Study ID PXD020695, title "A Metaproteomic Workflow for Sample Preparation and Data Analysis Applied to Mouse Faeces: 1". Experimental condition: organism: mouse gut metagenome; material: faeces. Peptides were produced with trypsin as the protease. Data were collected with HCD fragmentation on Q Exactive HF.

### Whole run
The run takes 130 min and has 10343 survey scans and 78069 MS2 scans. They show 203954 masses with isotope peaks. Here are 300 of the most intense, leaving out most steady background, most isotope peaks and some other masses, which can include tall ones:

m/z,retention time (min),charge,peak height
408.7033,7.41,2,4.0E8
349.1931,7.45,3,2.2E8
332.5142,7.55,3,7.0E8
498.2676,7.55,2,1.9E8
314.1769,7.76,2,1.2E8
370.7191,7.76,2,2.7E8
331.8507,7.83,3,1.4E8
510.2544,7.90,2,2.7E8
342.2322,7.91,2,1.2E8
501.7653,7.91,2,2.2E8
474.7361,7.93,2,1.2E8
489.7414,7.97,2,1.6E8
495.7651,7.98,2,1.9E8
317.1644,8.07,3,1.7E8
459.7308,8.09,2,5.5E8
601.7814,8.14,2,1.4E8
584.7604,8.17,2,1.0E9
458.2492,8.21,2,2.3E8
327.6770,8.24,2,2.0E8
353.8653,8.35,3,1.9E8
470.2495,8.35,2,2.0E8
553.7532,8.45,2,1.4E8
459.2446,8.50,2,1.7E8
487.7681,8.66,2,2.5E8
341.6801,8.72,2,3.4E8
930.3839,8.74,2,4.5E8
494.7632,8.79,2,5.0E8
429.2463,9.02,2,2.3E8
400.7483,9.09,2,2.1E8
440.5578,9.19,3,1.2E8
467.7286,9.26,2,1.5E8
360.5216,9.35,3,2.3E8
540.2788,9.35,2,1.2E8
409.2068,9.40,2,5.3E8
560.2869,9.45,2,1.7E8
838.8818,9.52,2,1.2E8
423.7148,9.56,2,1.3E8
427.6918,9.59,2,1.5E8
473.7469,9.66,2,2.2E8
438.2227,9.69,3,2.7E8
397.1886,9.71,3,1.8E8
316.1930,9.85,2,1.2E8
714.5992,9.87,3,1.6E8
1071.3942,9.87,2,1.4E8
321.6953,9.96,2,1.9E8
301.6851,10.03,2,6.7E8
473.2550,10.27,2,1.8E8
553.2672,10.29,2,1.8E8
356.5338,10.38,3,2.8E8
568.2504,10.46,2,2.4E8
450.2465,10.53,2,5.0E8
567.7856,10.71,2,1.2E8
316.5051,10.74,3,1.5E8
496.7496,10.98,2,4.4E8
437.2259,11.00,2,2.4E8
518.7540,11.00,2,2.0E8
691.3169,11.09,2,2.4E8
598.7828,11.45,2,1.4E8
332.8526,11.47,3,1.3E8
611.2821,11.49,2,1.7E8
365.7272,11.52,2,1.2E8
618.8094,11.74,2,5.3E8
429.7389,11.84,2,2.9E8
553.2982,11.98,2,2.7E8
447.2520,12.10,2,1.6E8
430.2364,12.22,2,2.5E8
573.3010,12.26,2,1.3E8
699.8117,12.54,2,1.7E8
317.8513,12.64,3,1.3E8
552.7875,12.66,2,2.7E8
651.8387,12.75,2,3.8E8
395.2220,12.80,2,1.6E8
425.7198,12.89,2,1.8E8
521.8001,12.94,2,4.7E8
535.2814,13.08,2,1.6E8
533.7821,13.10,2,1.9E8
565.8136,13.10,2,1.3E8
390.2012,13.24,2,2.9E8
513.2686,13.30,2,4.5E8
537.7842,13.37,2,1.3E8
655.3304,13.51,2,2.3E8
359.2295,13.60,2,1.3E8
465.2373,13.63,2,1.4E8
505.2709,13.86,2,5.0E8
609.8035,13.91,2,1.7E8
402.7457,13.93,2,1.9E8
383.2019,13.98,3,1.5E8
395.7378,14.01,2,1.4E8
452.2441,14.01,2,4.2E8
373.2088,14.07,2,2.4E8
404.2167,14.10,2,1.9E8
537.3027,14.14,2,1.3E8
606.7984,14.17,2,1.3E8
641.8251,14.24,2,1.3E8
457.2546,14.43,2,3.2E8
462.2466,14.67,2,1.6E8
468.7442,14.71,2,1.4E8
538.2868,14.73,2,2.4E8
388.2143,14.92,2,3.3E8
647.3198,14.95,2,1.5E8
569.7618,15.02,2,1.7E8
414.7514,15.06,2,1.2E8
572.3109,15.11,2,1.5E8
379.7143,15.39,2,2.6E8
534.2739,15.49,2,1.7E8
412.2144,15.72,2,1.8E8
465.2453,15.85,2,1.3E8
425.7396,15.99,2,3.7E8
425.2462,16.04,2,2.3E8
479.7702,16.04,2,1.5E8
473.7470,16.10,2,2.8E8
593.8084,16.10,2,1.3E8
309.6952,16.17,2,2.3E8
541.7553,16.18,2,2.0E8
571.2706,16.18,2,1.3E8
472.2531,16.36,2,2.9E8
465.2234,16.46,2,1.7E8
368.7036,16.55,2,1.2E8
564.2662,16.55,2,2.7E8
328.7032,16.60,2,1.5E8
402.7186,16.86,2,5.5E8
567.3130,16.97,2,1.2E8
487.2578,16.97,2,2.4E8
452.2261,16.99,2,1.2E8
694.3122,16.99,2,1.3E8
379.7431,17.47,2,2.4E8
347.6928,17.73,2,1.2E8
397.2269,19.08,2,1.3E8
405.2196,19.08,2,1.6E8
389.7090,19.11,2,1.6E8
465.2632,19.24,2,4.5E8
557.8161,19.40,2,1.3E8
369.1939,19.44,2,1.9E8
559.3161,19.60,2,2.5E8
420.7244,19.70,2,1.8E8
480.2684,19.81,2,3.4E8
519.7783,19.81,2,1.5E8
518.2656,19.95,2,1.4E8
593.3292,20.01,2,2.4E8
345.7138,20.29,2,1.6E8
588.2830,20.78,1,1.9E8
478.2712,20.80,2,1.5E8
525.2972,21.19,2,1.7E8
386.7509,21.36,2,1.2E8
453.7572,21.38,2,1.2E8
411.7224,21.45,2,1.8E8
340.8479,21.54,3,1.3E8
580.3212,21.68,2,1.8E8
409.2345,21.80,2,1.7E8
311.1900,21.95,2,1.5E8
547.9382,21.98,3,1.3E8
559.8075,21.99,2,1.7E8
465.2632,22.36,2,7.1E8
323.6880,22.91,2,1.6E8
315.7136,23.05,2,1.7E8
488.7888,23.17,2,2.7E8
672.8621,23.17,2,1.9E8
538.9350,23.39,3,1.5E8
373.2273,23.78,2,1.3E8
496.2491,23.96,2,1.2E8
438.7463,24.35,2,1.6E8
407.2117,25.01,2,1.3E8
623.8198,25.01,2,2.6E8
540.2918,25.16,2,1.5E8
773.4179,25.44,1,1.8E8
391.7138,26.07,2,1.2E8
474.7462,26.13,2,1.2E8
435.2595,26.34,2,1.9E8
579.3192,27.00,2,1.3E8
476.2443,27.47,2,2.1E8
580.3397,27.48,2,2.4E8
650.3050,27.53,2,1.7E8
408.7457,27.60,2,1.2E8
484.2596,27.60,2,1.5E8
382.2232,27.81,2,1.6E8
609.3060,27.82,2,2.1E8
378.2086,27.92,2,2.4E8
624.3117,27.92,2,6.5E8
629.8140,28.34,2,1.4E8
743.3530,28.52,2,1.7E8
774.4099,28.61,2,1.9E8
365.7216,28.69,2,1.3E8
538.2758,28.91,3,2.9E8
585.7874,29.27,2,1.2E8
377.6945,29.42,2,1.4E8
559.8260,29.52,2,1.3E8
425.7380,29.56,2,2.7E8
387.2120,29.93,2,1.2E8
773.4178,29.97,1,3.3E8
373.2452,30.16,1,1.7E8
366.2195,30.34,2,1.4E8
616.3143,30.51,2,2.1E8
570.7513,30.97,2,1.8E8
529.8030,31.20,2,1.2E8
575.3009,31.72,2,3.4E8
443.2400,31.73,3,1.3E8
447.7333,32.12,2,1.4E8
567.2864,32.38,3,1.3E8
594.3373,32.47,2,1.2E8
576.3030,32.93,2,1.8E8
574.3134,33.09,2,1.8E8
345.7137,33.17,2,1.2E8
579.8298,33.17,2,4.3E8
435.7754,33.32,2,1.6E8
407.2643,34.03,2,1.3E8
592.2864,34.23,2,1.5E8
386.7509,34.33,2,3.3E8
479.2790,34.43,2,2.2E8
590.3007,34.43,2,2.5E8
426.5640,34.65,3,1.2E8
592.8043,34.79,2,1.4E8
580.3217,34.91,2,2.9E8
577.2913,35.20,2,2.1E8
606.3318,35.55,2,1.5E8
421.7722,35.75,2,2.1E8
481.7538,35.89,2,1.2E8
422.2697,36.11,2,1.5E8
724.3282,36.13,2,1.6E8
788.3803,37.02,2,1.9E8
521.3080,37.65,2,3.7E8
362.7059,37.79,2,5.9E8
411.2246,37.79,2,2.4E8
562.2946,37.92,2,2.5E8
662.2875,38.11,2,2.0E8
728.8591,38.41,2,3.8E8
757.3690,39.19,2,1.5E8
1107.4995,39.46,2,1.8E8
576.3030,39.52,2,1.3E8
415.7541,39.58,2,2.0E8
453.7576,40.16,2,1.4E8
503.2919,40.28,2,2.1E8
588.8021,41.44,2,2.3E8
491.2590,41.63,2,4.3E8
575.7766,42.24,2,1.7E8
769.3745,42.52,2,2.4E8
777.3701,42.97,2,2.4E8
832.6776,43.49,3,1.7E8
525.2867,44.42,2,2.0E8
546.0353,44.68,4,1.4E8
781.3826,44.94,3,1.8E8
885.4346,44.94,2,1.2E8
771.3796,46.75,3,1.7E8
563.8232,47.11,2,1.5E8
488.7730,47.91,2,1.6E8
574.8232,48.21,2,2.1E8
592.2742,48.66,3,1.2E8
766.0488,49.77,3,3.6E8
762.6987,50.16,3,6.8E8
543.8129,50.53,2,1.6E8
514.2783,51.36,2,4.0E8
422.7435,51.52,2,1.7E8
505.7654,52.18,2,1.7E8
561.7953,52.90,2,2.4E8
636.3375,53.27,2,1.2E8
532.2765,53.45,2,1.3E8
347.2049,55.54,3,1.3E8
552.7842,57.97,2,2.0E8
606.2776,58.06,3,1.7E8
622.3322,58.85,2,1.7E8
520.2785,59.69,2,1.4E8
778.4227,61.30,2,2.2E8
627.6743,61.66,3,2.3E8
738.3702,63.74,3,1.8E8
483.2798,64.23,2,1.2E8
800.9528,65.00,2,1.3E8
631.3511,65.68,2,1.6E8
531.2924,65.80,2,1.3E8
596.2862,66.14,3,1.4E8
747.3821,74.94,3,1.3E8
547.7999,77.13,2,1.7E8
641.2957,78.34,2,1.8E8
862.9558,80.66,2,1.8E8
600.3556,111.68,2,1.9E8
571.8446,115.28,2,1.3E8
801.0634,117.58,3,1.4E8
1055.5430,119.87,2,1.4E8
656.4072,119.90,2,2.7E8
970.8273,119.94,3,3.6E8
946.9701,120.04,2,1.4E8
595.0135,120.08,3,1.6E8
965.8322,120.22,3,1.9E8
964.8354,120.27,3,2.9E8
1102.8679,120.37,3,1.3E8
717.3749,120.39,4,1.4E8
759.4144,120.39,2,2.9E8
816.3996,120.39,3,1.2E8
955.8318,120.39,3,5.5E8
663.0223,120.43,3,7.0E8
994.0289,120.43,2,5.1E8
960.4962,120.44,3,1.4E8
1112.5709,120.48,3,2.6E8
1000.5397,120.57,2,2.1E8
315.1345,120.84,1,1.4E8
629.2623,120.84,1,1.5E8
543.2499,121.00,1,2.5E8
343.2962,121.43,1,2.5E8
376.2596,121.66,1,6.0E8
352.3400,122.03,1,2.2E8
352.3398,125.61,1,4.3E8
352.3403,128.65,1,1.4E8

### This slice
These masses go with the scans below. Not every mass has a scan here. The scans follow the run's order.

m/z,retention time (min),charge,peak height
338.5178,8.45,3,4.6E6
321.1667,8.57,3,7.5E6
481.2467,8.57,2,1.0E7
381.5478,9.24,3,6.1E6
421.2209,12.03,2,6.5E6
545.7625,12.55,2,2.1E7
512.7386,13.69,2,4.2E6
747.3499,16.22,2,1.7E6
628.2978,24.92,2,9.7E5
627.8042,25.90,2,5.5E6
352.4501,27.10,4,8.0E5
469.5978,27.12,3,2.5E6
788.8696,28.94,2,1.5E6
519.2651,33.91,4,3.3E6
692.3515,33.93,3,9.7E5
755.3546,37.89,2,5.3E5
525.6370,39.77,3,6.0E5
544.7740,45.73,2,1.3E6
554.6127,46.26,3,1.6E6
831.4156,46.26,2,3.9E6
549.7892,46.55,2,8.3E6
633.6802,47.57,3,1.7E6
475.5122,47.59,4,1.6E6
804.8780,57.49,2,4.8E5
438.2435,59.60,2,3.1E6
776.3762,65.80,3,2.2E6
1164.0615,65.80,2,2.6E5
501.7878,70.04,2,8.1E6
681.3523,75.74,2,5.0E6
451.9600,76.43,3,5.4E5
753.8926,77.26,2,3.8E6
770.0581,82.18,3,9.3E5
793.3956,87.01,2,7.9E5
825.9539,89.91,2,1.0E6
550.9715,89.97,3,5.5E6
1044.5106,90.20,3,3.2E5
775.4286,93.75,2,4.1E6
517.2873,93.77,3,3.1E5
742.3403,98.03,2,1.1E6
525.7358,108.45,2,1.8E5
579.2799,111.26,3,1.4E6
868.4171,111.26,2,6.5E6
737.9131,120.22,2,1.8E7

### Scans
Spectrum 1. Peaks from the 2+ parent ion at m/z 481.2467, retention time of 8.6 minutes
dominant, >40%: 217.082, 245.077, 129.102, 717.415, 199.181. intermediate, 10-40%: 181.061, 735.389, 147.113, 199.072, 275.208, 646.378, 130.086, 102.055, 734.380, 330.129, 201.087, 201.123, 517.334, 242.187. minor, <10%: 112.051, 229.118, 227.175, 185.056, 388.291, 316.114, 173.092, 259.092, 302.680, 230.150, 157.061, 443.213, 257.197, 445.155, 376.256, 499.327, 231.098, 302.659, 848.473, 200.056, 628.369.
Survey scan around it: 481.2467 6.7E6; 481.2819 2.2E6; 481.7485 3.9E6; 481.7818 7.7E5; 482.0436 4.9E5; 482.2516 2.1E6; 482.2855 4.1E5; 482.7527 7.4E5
Fragment assignments: 102.055 = immonium E; 129.102 = y1-H2O; 130.086 = y1-NH3; 147.113 = y1; 173.092 = internal EA-CO; 201.087 = internal EA; 217.082 = a2; 231.098 = internal EE-CO; 242.187 = internal LK; 245.077 = b2; 257.197 = y2-H2O; 259.092 = internal EE; 275.208 = y2; 316.114 = b3; 330.129 = internal EAE; 388.291 = y3; 443.213 = internal AEEL; 445.155 = b4; 499.327 = y4-H2O; 517.334 = y4; 628.369 = y5-H2O; 646.378 = y5; 717.415 = y6
Proposed peptide: DEAEELKK
Est. probability: 99%

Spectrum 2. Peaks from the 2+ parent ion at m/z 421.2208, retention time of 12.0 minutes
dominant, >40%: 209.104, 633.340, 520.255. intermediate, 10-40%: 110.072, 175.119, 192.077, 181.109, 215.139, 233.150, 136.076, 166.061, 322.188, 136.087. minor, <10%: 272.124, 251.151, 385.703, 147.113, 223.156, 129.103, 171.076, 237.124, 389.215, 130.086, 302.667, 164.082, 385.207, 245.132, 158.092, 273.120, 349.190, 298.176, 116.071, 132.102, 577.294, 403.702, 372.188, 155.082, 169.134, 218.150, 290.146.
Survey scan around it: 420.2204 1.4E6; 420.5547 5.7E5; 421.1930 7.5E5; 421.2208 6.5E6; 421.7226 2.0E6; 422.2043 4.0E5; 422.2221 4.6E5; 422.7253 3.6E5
Fragment assignments: 110.072 = immonium H; 158.092 = y1-NH3; 175.119 = y1; 181.109 = a2; 209.104 = b2; 223.156 = internal HL-CO; 245.132 = internal LM; 251.151 = internal HL; 273.120 = y2-NH3; 290.146 = y2; 322.188 = b3; 372.188 = y3-NH3; 385.703 = y6^2; 389.215 = y3; 520.255 = y4; 633.340 = y5
Proposed peptide: AHLMVDR
Est. probability: 99%

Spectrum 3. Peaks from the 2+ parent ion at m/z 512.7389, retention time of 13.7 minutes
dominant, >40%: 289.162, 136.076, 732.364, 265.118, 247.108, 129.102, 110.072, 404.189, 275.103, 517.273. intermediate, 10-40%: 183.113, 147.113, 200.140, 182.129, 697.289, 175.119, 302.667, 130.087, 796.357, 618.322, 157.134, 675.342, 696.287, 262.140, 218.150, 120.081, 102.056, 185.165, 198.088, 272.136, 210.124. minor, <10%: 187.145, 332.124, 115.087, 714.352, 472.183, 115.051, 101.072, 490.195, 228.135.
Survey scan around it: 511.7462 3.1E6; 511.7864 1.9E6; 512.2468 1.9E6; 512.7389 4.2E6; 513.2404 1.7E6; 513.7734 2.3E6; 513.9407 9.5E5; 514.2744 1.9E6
Fragment assignments: 102.056 = a1; 115.051 = internal GG; 136.076 = immonium Y; 175.119 = y1; 265.118 = a2; 272.136 = y2-NH3; 275.103 = b2-H2O; 289.162 = y2; 332.124 = b3-H2O; 404.189 = y3; 490.195 = b5-H2O; 517.273 = y4; 618.322 = y5; 675.342 = y6; 714.352 = y7-H2O; 732.364 = y7
Proposed peptide: EYGGTLDNR
Est. probability: 99%

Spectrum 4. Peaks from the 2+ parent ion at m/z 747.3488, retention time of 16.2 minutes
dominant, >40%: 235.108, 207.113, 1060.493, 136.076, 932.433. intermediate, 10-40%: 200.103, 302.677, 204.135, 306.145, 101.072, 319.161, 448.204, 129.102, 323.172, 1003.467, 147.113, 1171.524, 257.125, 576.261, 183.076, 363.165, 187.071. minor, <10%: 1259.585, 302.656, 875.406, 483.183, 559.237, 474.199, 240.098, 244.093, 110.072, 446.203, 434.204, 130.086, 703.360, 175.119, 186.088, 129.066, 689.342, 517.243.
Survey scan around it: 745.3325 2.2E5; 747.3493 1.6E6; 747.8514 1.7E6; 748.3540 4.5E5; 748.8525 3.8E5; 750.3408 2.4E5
Fragment assignments: 101.072 = immonium Q; 129.066 = internal GA; 129.102 = y1-H2O; 130.086 = y1-NH3; 136.076 = immonium Y; 147.113 = y1; 186.088 = internal QG; 187.071 = internal GE; 200.103 = internal AQ; 204.135 = y2; 207.113 = a2; 235.108 = b2; 244.093 = internal GEG; 257.125 = internal AQG; 306.145 = b3; 319.161 = y3; 363.165 = internal YAQ; 434.204 = b4; 448.204 = y4; 474.199 = b5-NH3; 559.237 = y5-NH3; 576.261 = y5; 689.342 = y6; 875.406 = y8; 932.433 = y9; 1003.467 = y10; 1060.493 = y11; 1171.524 = y12-NH3; 1259.585 = y13
Proposed peptide: AYAQGAGEGLQEDGK
Est. probability: 99%

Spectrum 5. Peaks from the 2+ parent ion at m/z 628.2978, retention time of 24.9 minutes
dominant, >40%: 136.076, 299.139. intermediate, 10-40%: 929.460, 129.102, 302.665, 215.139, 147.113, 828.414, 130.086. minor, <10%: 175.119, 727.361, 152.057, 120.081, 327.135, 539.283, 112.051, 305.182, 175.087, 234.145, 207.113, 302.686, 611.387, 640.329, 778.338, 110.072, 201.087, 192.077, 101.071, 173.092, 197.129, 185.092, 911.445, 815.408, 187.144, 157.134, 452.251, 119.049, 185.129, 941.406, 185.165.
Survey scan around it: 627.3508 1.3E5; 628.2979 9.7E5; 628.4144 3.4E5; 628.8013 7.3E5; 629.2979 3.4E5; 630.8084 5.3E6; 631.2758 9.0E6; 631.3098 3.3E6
Fragment assignments: 120.081 = immonium F; 129.102 = y1-H2O; 130.086 = y1-NH3; 136.076 = immonium Y; 147.113 = y1; 234.145 = y2; 299.139 = a2; 305.182 = y3; 327.135 = b2; 452.251 = y4; 539.283 = y5; 640.329 = y6; 727.361 = y7; 828.414 = y8; 911.445 = y9-H2O; 929.460 = y9
Proposed peptide: YYTTSTSFASK
Est. probability: 99%

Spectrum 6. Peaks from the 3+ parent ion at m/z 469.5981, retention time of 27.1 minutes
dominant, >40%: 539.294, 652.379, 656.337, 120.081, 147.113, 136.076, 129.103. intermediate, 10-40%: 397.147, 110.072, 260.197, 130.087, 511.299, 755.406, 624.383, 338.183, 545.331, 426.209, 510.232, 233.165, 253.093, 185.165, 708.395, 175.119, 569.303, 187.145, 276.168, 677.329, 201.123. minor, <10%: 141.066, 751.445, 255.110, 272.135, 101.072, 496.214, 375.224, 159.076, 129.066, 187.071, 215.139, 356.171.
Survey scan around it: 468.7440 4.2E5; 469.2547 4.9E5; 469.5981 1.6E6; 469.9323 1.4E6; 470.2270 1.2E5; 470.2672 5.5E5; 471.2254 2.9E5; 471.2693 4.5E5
Fragment assignments: 110.072 = immonium H; 129.103 = y1-H2O; 130.087 = y1-NH3; 147.113 = y1; 253.093 = internal HD; 255.110 = b2-NH3; 260.197 = y2; 272.135 = b2; 375.224 = y3; 397.147 = internal SGHD; 426.209 = b4; 511.299 = a5; 539.294 = b5; 569.303 = y5; 624.383 = a6; 652.379 = b6; 656.337 = y6; 751.445 = b7; 755.406 = y7
Proposed peptide: DRPGILVSGHDLK
Est. probability: 99%

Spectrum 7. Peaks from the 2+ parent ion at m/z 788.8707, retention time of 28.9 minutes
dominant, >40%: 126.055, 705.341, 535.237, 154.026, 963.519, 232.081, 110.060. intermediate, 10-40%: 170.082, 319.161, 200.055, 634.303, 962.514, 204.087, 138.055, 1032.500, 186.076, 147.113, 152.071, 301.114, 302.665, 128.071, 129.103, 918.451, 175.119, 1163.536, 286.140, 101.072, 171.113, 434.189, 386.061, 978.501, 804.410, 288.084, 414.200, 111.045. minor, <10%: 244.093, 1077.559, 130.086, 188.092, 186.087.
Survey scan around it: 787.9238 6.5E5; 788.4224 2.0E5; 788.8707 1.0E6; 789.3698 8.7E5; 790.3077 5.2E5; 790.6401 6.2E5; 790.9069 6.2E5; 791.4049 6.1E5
Fragment assignments: 101.072 = immonium Q; 129.103 = y1-H2O; 130.086 = y1-NH3; 147.113 = y1; 171.113 = b2; 286.140 = b3; 288.084 = internal DGD; 301.114 = internal GDQ; 319.161 = y3; 414.200 = b4; 434.189 = y4; 535.237 = y5; 634.303 = y6; 705.341 = y7; 804.410 = y8; 918.451 = y9; 1032.500 = y10; 1163.536 = y11
Proposed peptide: LGDQMNNVAVTDGDK
Est. probability: 99%

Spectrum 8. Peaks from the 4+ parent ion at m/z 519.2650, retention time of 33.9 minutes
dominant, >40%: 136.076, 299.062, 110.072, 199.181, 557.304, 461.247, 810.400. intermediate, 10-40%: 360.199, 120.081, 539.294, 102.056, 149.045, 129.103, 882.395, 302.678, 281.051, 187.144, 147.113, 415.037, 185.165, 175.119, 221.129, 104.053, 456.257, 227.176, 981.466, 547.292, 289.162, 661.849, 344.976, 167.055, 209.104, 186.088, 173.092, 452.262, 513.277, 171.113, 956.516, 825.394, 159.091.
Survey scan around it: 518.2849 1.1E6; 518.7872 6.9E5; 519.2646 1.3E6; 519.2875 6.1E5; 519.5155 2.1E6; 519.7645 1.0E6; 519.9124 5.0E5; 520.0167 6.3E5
Fragment assignments: 102.056 = a1; 110.072 = immonium H; 136.076 = immonium Y; 171.113 = internal GI; 173.092 = internal TA; 175.119 = y1; 186.088 = internal AN; 209.104 = internal AH; 289.162 = y2; 360.199 = y3; 456.257 = b4; 461.247 = y4; 539.294 = b5-H2O; 547.292 = b10^2; 557.304 = b5; 882.395 = y7; 956.516 = b9; 981.466 = y8
Proposed peptide: ERGITINTAHVEYETANR
Est. probability: 99%

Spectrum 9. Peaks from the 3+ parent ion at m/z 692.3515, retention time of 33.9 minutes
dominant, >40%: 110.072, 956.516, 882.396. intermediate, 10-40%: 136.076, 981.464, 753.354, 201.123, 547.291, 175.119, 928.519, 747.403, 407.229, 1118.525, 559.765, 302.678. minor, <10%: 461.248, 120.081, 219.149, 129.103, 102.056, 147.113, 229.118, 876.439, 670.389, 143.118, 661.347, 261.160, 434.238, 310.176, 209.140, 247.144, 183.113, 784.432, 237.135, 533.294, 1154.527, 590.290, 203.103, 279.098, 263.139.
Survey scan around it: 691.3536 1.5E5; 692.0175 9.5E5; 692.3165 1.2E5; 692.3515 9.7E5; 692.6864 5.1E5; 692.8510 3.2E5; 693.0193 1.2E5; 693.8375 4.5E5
Fragment assignments: 102.056 = a1; 110.072 = immonium H; 136.076 = immonium Y; 175.119 = y1; 201.123 = internal VE-CO; 209.140 = internal HV-CO; 229.118 = internal VE; 237.135 = internal HV; 434.238 = b8-H2O^2; 461.248 = y4; 547.291 = b10^2; 559.765 = y9^2; 590.290 = y5; 661.347 = b12^2; 670.389 = b6; 753.354 = y6; 784.432 = b7; 882.396 = y7; 928.519 = a9; 956.516 = b9; 981.464 = y8; 1118.525 = y9
Proposed peptide: ERGITINTAHVEYETANR as its M+1 isotope
Est. probability: 99%

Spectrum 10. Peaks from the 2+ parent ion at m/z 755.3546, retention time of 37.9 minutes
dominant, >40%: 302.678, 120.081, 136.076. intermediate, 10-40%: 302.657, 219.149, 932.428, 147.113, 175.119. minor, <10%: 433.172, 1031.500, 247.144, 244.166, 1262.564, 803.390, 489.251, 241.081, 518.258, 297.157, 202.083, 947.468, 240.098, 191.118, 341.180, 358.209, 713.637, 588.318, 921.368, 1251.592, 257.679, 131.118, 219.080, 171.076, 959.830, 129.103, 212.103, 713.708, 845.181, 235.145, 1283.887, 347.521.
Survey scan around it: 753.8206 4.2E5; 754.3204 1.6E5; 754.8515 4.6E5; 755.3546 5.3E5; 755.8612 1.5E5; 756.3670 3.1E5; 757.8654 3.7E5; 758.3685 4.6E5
Fragment assignments: 120.081 = immonium F; 129.103 = y1-H2O; 147.113 = y1; 219.149 = a2; 244.166 = y2; 247.144 = b2; 341.180 = y3-NH3; 358.209 = y3; 489.251 = y4; 588.318 = y5; 1262.564 = y12
Proposed peptide: VFDSNSDGVVMNPK as its M+1 isotope
Est. probability: 85%

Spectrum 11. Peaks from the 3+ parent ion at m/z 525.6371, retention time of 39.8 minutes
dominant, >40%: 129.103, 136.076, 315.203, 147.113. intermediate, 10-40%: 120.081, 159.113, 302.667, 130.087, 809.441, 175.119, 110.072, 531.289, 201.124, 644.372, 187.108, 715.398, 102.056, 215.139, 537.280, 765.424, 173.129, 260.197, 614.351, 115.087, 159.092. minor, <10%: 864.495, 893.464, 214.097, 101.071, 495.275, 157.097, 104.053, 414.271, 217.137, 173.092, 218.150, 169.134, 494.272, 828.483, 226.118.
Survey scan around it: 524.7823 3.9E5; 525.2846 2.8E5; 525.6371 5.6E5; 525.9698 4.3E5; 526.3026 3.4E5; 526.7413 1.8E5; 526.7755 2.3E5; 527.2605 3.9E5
Fragment assignments: 101.071 = immonium Q; 102.056 = immonium E; 110.072 = immonium H; 129.103 = y1-H2O; 130.087 = y1-NH3; 147.113 = y1; 173.129 = a2; 201.124 = b2; 218.150 = y2; 315.203 = y3; 414.271 = y4; 537.280 = b5; 614.351 = y6; 715.398 = y7; 828.483 = y8
Proposed peptide: LSAHQPIITAEVPAK
Est. probability: 99%

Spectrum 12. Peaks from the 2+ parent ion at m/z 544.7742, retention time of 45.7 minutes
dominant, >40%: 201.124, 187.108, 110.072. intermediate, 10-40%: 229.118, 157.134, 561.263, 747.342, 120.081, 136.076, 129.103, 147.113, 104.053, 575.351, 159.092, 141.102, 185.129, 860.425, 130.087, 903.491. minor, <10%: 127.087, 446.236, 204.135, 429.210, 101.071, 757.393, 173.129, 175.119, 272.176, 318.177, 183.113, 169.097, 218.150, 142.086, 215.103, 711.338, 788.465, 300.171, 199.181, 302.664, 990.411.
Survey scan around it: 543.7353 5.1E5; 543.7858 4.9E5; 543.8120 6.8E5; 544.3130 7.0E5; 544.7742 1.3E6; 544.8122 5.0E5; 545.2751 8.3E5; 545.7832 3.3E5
Fragment assignments: 101.071 = immonium Q; 129.103 = y1-H2O; 130.087 = y1-NH3; 147.113 = y1; 159.092 = immonium W; 187.108 = y2-NH3; 201.124 = a2; 204.135 = y2; 229.118 = b2; 272.176 = internal LW-CO; 300.171 = internal LW; 318.177 = y3; 429.210 = y4-NH3; 446.236 = y4; 561.263 = y5; 747.342 = y6; 860.425 = y7
Proposed peptide: DILWDQNGK
Est. probability: 99%

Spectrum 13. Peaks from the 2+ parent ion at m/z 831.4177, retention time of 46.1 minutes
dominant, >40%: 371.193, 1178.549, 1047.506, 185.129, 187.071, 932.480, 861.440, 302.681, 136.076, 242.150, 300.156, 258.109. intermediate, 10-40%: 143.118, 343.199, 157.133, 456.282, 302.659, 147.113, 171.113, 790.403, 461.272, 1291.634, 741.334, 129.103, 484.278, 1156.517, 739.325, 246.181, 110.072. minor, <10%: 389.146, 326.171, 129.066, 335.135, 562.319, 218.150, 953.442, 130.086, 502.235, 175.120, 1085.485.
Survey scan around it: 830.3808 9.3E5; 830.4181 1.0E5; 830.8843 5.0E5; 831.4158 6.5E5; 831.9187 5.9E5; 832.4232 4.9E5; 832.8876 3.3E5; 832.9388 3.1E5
Fragment assignments: 129.066 = internal AG; 129.103 = y1-H2O; 130.086 = y1-NH3; 143.118 = internal AV-CO; 147.113 = y1; 157.133 = a2; 171.113 = internal AV; 185.129 = b2; 187.071 = internal GE; 242.150 = b3; 246.181 = y2; 258.109 = internal AGE; 300.156 = internal GEL; 343.199 = a4; 371.193 = b4; 389.146 = internal MDAA; 456.282 = a5; 461.272 = y5; 484.278 = b5; 562.319 = y6; 790.403 = y8; 861.440 = y9; 932.480 = y10; 1047.506 = y11; 1178.549 = y12; 1291.634 = y13
Proposed peptide: LAGELMDAANNTGSAVK
Est. probability: 99%

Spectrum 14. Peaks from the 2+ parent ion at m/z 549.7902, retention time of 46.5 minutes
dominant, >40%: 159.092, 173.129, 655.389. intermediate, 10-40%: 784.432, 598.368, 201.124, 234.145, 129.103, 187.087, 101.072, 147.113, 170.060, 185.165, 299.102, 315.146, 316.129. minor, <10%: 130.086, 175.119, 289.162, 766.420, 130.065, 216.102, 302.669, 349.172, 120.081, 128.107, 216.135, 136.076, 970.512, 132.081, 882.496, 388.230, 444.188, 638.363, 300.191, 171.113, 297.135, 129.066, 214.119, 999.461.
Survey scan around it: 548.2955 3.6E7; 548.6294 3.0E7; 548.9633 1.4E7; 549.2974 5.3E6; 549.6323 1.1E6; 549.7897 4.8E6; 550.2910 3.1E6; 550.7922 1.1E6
Fragment assignments: 101.072 = a1; 159.092 = immonium W; 175.119 = y1; 289.162 = y2; 297.135 = b2-H2O; 315.146 = b2; 316.129 = internal WE; 444.188 = b3; 598.368 = y5; 638.363 = y6-NH3; 655.389 = y6; 766.420 = y7-H2O; 784.432 = y7; 970.512 = y8
Proposed peptide: QWEGVPINR
Est. probability: 99%

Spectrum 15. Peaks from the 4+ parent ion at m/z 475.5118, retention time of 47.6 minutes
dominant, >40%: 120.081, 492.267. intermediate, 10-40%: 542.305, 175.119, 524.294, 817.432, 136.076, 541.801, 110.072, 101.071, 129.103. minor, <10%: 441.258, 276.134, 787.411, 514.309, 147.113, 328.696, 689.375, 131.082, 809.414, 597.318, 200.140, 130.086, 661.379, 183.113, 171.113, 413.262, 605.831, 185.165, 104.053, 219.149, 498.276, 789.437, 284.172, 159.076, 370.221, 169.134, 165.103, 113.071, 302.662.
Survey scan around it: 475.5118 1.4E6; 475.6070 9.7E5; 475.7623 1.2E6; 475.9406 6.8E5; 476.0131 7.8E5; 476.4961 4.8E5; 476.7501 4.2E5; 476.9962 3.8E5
Fragment assignments: 101.071 = immonium Q; 120.081 = b2-NH3^2; 175.119 = y1; 276.134 = internal FQ; 328.696 = y5^2; 370.221 = b4; 413.262 = a5; 441.258 = b5; 492.267 = y8^2; 498.276 = b10-H2O^2; 514.309 = a6; 524.294 = b6-H2O; 541.801 = y9^2; 542.305 = b6; 597.318 = y10-NH3^2; 605.831 = y10^2; 661.379 = a7; 689.375 = b7; 789.437 = a8; 817.432 = b8
Proposed peptide: RVGGATFQVPTEIRPDR
Est. probability: 99%

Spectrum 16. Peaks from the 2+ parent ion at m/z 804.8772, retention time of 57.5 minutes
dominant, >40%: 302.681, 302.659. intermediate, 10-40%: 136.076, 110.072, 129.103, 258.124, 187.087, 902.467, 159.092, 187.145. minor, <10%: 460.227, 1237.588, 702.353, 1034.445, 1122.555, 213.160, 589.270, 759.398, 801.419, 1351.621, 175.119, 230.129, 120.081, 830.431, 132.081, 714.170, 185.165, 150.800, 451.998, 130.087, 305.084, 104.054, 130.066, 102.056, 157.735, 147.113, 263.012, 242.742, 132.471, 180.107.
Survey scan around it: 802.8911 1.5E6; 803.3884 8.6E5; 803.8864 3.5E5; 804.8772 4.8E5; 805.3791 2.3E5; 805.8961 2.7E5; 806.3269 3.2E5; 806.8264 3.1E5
Fragment assignments: 102.056 = immonium E; 136.076 = immonium Y; 159.092 = immonium W; 175.119 = y1; 230.129 = a2; 258.124 = b2; 460.227 = y4; 589.270 = y5; 702.353 = y6; 801.419 = y7; 902.467 = y8; 1122.555 = y10; 1237.588 = y11; 1351.621 = y12
Proposed peptide: AWNN[Deamidated]GYTVLENGNR
Est. probability: 90%

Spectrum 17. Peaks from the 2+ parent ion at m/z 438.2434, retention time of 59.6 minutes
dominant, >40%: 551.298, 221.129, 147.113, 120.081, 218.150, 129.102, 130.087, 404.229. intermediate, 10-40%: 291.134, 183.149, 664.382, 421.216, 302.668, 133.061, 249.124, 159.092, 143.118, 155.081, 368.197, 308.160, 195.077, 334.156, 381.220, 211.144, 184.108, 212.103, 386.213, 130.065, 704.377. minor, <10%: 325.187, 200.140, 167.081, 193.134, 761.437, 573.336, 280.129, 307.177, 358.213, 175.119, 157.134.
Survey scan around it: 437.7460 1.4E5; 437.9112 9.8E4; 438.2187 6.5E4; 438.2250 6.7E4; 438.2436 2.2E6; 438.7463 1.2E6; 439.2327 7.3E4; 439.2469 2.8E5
Fragment assignments: 120.081 = immonium F; 129.102 = y1-H2O; 130.087 = y1-NH3; 147.113 = y1; 159.092 = immonium W; 183.149 = internal PL-CO; 184.108 = a2; 195.077 = b2-NH3; 200.140 = y2-H2O; 211.144 = internal PL; 212.103 = b2; 218.150 = y2; 307.177 = b3-H2O; 308.160 = b3-NH3; 325.187 = b3; 334.156 = internal FW; 358.213 = internal PLF; 381.220 = y6^2; 404.229 = y3; 551.298 = y4; 664.382 = y5; 761.437 = y6
Proposed peptide: NPLFWAK
Est. probability: 95%

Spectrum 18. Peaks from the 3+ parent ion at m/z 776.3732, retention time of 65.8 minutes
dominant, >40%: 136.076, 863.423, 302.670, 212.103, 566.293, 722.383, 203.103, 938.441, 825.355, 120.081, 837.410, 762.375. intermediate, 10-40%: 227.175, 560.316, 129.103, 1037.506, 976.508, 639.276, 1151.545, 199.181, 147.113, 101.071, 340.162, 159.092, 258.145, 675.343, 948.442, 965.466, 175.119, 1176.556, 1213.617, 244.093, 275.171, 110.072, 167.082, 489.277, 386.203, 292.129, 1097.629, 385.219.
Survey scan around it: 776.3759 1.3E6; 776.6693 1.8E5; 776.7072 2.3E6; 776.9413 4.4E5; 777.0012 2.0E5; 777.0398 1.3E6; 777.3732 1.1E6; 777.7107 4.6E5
Fragment assignments: 101.071 = immonium Q; 110.072 = immonium H; 129.103 = y1-H2O; 136.076 = immonium Y; 147.113 = y1; 159.092 = immonium W; 212.103 = internal NP; 244.093 = internal QD; 258.145 = y2-NH3; 275.171 = y2; 292.129 = internal YQ; 340.162 = internal PNQ; 385.219 = y3-H2O; 386.203 = y3-NH3; 566.293 = y4; 722.383 = y6; 837.410 = y7; 938.441 = b8; 948.442 = y8-NH3; 965.466 = y8; 1037.506 = b9; 1151.545 = b10; 1176.556 = y10
Proposed peptide: DGTEIHWVVNPNQDGVYQQK
Est. probability: 90%

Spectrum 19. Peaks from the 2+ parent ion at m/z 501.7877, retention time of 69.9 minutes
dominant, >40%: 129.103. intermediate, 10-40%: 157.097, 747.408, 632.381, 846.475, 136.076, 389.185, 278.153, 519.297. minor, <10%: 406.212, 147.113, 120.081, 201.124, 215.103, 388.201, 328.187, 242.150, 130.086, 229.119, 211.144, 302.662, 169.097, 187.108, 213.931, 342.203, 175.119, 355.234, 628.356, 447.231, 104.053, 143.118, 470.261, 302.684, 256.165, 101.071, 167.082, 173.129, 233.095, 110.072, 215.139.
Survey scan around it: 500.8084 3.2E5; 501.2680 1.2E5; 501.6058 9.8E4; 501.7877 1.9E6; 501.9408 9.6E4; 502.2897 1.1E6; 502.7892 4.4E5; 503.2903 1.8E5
Fragment assignments: 101.071 = immonium Q; 104.053 = immonium M; 129.103 = a2; 130.086 = y1-NH3; 147.113 = y1; 157.097 = b2; 187.108 = internal VD-CO; 201.124 = internal DL-CO; 215.103 = internal VD; 229.119 = internal DL; 242.150 = internal IQ; 256.165 = b3; 278.153 = y2; 328.187 = internal VDL; 342.203 = internal DLI; 355.234 = internal LIQ; 388.201 = y3-H2O; 389.185 = y3-NH3; 406.212 = y3; 470.261 = internal DLIQ; 519.297 = y4; 632.381 = y5; 747.408 = y6; 846.475 = y7
Proposed peptide: GVVDLIQMK
Est. probability: 99%

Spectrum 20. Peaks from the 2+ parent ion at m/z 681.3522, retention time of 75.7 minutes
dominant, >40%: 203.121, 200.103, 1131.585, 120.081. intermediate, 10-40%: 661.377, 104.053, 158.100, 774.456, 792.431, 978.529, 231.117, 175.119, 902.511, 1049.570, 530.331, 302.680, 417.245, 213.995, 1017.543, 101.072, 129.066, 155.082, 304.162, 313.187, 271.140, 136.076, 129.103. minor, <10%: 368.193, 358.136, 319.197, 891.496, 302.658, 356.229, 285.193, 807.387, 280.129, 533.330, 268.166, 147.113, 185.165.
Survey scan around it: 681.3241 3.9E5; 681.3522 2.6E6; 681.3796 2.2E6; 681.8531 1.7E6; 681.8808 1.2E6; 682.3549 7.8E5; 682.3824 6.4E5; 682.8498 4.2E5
Fragment assignments: 101.072 = immonium Q; 104.053 = immonium M; 175.119 = y1; 203.121 = a2; 231.117 = b2; 304.162 = y2; 358.136 = internal NDQ; 417.245 = y3; 530.331 = y4; 661.377 = y5; 774.456 = y6; 902.511 = y7; 1017.543 = y8; 1131.585 = y9
Proposed peptide: MVNDQLMLLER
Est. probability: 99%

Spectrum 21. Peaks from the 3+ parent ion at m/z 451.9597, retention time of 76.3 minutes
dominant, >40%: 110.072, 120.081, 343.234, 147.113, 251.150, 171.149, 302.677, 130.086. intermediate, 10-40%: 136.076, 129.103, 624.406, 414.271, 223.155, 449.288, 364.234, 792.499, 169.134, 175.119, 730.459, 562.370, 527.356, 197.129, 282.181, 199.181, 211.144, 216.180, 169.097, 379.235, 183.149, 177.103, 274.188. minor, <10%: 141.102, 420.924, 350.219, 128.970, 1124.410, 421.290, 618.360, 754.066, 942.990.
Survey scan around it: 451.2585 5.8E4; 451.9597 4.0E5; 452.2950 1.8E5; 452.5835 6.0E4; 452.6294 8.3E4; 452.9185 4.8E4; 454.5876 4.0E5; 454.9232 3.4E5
Fragment assignments: 110.072 = immonium H; 129.103 = y1-H2O; 130.086 = y1-NH3; 141.102 = internal PA-CO; 147.113 = y1; 169.097 = internal PA; 169.134 = internal PV-CO; 171.149 = a2; 183.149 = internal LP-CO; 197.129 = internal PV; 211.144 = internal LP; 223.155 = internal LH-CO; 251.150 = internal LH; 282.181 = internal LPA; 343.234 = y3; 350.219 = internal VLH; 364.234 = internal LHL; 379.235 = internal LPAP; 414.271 = y4; 421.290 = a4; 449.288 = b4; 527.356 = y5; 562.370 = b5; 624.406 = y6; 730.459 = b7; 792.499 = y8
Proposed peptide: VVLHLPAPLAPVK
Est. probability: 99%

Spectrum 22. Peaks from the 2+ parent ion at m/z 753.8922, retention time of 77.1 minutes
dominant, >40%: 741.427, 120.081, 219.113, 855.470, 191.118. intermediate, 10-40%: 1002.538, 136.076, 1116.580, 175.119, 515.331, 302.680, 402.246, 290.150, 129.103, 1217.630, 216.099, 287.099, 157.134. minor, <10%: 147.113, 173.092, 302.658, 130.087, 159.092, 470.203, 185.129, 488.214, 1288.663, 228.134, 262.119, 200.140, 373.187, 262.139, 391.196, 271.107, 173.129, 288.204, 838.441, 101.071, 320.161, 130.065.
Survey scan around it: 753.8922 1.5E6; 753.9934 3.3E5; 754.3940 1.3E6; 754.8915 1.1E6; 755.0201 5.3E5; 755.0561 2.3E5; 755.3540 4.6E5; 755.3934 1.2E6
Fragment assignments: 120.081 = immonium F; 173.092 = internal AT; 175.119 = y1; 191.118 = a2; 200.140 = internal IN-CO; 216.099 = internal TN; 219.113 = b2; 228.134 = internal IN; 262.119 = internal NF; 288.204 = y2; 290.150 = b3; 320.161 = internal FAT; 373.187 = b4-H2O; 391.196 = b4; 402.246 = y3; 488.214 = b5-NH3; 515.331 = y4; 741.427 = y6; 838.441 = y7-NH3; 855.470 = y7; 1002.538 = y8; 1116.580 = y9; 1217.630 = y10; 1288.663 = y11
Proposed peptide: AFATNFNPEINIR
Est. probability: 99%

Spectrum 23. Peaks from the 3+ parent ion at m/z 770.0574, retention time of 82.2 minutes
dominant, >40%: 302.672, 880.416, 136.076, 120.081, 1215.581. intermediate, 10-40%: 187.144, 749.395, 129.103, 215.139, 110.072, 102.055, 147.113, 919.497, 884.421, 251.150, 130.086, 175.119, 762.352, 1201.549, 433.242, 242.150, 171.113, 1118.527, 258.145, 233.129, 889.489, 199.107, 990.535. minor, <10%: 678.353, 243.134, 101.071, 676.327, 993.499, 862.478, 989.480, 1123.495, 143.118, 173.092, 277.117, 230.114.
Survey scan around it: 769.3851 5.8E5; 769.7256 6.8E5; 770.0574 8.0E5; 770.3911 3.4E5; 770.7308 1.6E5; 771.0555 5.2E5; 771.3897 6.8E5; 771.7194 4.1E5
Fragment assignments: 101.071 = immonium Q; 102.055 = immonium E; 110.072 = immonium H; 129.103 = y1-H2O; 130.086 = y1-NH3; 147.113 = y1; 230.114 = internal GAT; 242.150 = internal ALG; 251.150 = b2; 258.145 = y2-H2O; 678.353 = b6; 749.395 = b7; 762.352 = y6; 862.478 = b8; 919.497 = b9; 989.480 = y8; 990.535 = b10; 1118.527 = y9; 1215.581 = y10
Proposed peptide: HLGQLEALGATPENLDELEEK as its M+2 isotope
Est. probability: 99%

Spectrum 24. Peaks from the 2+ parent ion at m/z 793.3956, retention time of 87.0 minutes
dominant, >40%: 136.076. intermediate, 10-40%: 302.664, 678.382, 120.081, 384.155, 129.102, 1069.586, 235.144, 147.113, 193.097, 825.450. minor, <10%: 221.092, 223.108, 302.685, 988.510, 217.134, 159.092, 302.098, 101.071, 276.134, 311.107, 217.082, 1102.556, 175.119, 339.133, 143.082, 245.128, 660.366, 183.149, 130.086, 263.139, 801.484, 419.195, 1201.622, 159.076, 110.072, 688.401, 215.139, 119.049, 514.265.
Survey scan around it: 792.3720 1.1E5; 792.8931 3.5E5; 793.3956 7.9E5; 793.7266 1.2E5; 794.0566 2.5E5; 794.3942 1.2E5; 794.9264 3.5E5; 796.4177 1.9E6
Fragment assignments: 120.081 = immonium F; 129.102 = y1-H2O; 130.086 = y1-NH3; 136.076 = immonium Y; 147.113 = y1; 159.076 = internal GT; 193.097 = a2; 215.139 = internal TI; 217.134 = internal FP-CO; 221.092 = b2; 235.144 = internal YV-CO; 245.128 = internal FP; 263.139 = internal YV; 384.155 = b3; 419.195 = internal PYGT; 660.366 = y6-H2O; 678.382 = y6; 825.450 = y7; 988.510 = y8; 1102.556 = y9; 1201.622 = y10
Proposed peptide: GYYVNYFPYGTIK as its M+1 isotope
Est. probability: 99%

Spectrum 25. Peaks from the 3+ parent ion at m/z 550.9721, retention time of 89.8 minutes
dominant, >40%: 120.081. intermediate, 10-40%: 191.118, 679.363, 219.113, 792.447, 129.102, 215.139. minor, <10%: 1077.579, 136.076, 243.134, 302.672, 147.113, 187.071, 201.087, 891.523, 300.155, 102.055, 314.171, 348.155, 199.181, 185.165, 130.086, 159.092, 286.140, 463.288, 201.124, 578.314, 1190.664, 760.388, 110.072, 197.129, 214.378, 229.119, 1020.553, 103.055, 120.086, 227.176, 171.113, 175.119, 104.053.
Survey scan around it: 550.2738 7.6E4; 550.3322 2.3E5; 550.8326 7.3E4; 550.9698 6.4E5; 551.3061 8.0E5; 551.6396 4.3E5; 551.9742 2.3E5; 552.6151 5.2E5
Fragment assignments: 102.055 = immonium E; 120.081 = immonium F; 129.102 = y1-H2O; 130.086 = y1-NH3; 147.113 = y1; 171.113 = internal LG; 187.071 = internal GE; 191.118 = a2; 197.129 = internal LT-H2O; 199.181 = internal LL-CO; 201.087 = internal AE; 201.124 = internal EV-CO; 215.139 = internal LT; 219.113 = b2; 227.176 = internal LL; 229.119 = internal EV; 243.134 = internal EL; 286.140 = internal GEV; 300.155 = internal LGE; 314.171 = internal AEL; 348.155 = b3; 463.288 = y4; 578.314 = y5; 679.363 = y6; 760.388 = b7; 792.447 = y7; 891.523 = y8; 1020.553 = y9; 1077.579 = y10; 1190.664 = y11
Proposed peptide: FAELLGEVLTDSTKK
Est. probability: 99%

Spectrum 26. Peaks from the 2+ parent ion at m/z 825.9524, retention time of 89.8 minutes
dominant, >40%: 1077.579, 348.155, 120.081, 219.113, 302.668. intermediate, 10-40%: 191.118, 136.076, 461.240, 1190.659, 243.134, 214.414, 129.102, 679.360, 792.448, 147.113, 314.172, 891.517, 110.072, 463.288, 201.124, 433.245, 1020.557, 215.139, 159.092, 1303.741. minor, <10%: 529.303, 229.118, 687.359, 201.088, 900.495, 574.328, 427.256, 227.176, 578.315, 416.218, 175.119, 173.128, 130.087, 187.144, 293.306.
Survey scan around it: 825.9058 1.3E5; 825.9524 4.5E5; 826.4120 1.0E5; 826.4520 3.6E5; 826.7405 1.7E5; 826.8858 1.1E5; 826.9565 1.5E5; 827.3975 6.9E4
The same neutral mass as scan 25, at another charge and at about the same time. The peaks in common include that scan's y4, y5, y6, y7, y8, y9, y10 and y11.
Fragment assignments: 120.081 = immonium F; 129.102 = y1-H2O; 130.087 = y1-NH3; 147.113 = y1; 187.144 = internal LT-CO; 191.118 = a2; 201.088 = internal AE; 201.124 = internal EV-CO; 215.139 = internal LT; 219.113 = b2; 227.176 = internal LL; 229.118 = internal EV; 243.134 = internal EL; 314.172 = internal AEL; 348.155 = b3; 427.256 = internal AELL; 433.245 = a4; 461.240 = b4; 463.288 = y4; 574.328 = b5; 578.315 = y5; 679.360 = y6; 792.448 = y7; 891.517 = y8; 1020.557 = y9; 1077.579 = y10; 1190.659 = y11; 1303.741 = y12
Proposed peptide: FAELLGEVLTDSTKK
Est. probability: 99%

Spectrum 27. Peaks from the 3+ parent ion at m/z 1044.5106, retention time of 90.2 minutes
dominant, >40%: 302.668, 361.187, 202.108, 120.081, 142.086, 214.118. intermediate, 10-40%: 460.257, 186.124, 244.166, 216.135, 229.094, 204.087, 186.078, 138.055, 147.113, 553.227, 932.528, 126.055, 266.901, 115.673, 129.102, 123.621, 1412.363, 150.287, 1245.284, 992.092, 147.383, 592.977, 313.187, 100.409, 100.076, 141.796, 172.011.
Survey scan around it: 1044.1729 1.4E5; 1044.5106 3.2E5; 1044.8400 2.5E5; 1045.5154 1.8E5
Fragment assignments: -
Proposed peptide: unidentified

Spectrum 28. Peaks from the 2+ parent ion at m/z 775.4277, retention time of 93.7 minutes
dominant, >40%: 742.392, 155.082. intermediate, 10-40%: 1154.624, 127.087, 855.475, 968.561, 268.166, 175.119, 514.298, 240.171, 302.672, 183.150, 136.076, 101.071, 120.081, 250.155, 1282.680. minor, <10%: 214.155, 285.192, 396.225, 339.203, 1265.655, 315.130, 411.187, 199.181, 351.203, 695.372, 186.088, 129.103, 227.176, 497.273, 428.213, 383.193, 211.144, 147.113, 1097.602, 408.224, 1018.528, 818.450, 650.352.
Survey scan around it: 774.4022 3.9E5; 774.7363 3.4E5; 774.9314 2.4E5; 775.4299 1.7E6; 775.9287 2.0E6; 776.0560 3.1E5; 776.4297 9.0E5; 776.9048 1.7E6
Fragment assignments: 101.071 = immonium Q; 127.087 = a2; 155.082 = b2; 175.119 = y1; 183.150 = internal PI-CO; 186.088 = internal QG; 199.181 = internal LL-CO; 211.144 = internal PI; 227.176 = internal LL; 240.171 = a3; 250.155 = b3-H2O; 268.166 = b3; 315.130 = internal QGE; 339.203 = internal PIQ; 396.225 = b4; 428.213 = internal IQGE; 497.273 = y4-NH3; 514.298 = y4; 695.372 = b7; 742.392 = y6; 855.475 = y7; 968.561 = y8; 1097.602 = y9; 1154.624 = y10; 1265.655 = y11-NH3; 1282.680 = y11
Proposed peptide: GPIQGELLPMPLER
Est. probability: 99%

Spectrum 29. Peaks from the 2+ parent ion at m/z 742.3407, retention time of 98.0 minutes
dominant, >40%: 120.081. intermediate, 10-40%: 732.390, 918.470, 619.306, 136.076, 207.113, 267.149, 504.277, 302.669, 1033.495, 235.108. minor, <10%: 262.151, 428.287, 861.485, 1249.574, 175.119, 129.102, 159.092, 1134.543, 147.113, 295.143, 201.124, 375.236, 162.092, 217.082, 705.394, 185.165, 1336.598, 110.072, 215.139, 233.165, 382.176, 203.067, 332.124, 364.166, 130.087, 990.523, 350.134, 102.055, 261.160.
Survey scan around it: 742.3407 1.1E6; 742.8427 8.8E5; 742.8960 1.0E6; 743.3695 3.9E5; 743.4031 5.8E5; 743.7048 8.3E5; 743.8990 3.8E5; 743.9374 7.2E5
Fragment assignments: 102.055 = immonium E; 120.081 = immonium F; 159.092 = immonium W; 175.119 = y1; 201.124 = internal IS; 203.067 = internal SD; 207.113 = a2; 217.082 = internal DT; 235.108 = b2; 262.151 = y2; 332.124 = b3-H2O; 350.134 = b3; 375.236 = y3; 504.277 = y4; 619.306 = y5; 732.390 = y6; 918.470 = y7; 1033.495 = y8; 1134.543 = y9; 1249.574 = y10; 1336.598 = y11
Proposed peptide: FSDTDWLDEISR
Est. probability: 99%
Probable co-eluting peptide: FFSLEGVNYPALK, charge 2, m/z 742.90; its peaks: 147.113 = y1; 295.143 = b2; 382.176 = b3; 428.287 = y4; 705.394 = y6; 861.485 = y8; 990.523 = y9

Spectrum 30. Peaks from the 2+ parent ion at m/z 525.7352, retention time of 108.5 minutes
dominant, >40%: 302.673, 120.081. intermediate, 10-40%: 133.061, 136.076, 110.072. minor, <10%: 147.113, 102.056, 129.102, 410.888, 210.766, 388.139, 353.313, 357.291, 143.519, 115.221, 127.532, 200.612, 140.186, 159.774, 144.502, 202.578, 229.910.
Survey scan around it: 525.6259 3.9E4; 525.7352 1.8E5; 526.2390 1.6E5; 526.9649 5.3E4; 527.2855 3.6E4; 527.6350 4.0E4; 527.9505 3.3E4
Fragment assignments: -
Proposed peptide: unidentified

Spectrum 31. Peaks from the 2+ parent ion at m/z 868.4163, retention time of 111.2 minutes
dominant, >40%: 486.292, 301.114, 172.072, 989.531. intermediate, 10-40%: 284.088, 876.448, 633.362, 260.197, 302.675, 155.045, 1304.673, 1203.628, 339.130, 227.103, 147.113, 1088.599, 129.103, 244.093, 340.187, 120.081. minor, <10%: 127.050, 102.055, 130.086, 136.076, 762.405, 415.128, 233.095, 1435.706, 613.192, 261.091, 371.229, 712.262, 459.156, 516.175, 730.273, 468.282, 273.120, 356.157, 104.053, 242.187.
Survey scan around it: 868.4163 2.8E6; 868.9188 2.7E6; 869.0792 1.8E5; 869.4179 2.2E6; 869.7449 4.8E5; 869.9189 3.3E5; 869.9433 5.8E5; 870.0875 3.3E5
Fragment assignments: 102.055 = immonium E; 104.053 = immonium M; 120.081 = immonium F; 129.103 = y1-H2O; 130.086 = y1-NH3; 147.113 = y1; 155.045 = b2-NH3; 172.072 = b2; 227.103 = internal PE; 233.095 = internal MT; 242.187 = y2-H2O; 244.093 = internal NE; 260.197 = y2; 261.091 = internal EM; 273.120 = a3; 284.088 = b3-NH3; 301.114 = b3; 340.187 = internal PEL; 371.229 = y3-H2O; 415.128 = b4-NH3; 468.282 = y4-H2O; 486.292 = y4; 516.175 = b5-NH3; 633.362 = y5; 730.273 = b7-NH3; 762.405 = y6; 876.448 = y7; 989.531 = y8; 1088.599 = y9; 1203.628 = y10; 1304.673 = y11; 1435.706 = y12
Proposed peptide: GNEMTDVLNEFPELK
Est. probability: 99%

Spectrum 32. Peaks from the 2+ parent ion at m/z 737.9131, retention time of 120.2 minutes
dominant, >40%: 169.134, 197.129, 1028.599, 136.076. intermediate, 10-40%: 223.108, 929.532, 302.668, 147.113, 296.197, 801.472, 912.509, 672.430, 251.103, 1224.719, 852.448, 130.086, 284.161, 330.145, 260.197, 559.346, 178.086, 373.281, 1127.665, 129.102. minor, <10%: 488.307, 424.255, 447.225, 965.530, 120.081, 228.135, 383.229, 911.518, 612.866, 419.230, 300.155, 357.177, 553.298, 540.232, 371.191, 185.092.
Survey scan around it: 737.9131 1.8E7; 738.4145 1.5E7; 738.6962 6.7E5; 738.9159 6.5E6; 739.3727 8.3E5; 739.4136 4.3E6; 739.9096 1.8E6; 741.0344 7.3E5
Fragment assignments: 129.102 = y1-H2O; 130.086 = y1-NH3; 136.076 = immonium Y; 147.113 = y1; 169.134 = internal PV-CO; 185.092 = internal SP; 197.129 = internal PV; 223.108 = a2; 228.135 = internal VQ; 251.103 = b2; 260.197 = y2; 284.161 = internal SPV; 296.197 = internal PVV; 300.155 = internal LAD; 330.145 = b3-H2O; 357.177 = internal VQE; 371.191 = internal QEL; 373.281 = y3; 383.229 = internal SPVV; 419.230 = a4; 424.255 = internal PVVQ; 447.225 = b4; 488.307 = y4; 553.298 = internal PVVQE; 559.346 = y5; 612.866 = y11^2; 672.430 = y6; 801.472 = y7; 911.518 = y8-H2O; 912.509 = y8-NH3; 929.532 = y8; 1028.599 = y9; 1127.665 = y10; 1224.719 = y11
Proposed peptide: YSPVVQELADLIK
Est. probability: 99%

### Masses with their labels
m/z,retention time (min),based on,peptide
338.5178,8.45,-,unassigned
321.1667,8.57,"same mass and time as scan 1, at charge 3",DEAEELKK
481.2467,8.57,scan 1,DEAEELKK
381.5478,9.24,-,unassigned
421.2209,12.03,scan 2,AHLMVDR
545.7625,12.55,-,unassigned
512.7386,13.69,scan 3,EYGGTLDNR
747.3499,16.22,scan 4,AYAQGAGEGLQEDGK
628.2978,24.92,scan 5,YYTTSTSFASK
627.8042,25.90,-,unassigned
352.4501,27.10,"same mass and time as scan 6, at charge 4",DRPGILVSGHDLK
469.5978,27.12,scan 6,DRPGILVSGHDLK
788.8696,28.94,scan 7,LGDQMNNVAVTDGDK
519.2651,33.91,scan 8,ERGITINTAHVEYETANR
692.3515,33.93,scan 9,ERGITINTAHVEYETANR as its M+1 isotope
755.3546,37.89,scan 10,VFDSNSDGVVMNPK as its M+1 isotope
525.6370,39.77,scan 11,LSAHQPIITAEVPAK
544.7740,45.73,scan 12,DILWDQNGK
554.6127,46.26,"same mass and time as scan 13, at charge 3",LAGELMDAANNTGSAVK
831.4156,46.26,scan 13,LAGELMDAANNTGSAVK
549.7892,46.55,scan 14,QWEGVPINR
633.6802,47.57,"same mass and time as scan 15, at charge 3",RVGGATFQVPTEIRPDR
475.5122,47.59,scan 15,RVGGATFQVPTEIRPDR
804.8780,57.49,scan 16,AWNN[Deamidated]GYTVLENGNR
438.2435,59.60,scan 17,NPLFWAK
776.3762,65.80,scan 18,DGTEIHWVVNPNQDGVYQQK
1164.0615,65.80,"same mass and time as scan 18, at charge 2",DGTEIHWVVNPNQDGVYQQK
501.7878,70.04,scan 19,GVVDLIQMK
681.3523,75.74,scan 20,MVNDQLMLLER
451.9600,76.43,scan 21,VVLHLPAPLAPVK
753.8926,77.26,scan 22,AFATNFNPEINIR
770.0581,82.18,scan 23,HLGQLEALGATPENLDELEEK as its M+2 isotope
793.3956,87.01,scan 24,GYYVNYFPYGTIK as its M+1 isotope
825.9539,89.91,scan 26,FAELLGEVLTDSTKK
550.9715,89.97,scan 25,FAELLGEVLTDSTKK
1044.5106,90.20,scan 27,unassigned
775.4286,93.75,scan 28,GPIQGELLPMPLER
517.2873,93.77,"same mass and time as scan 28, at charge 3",GPIQGELLPMPLER
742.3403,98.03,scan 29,FSDTDWLDEISR
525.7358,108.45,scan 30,unassigned
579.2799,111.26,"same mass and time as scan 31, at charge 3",GNEMTDVLNEFPELK
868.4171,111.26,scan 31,GNEMTDVLNEFPELK
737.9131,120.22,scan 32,YSPVVQELADLIK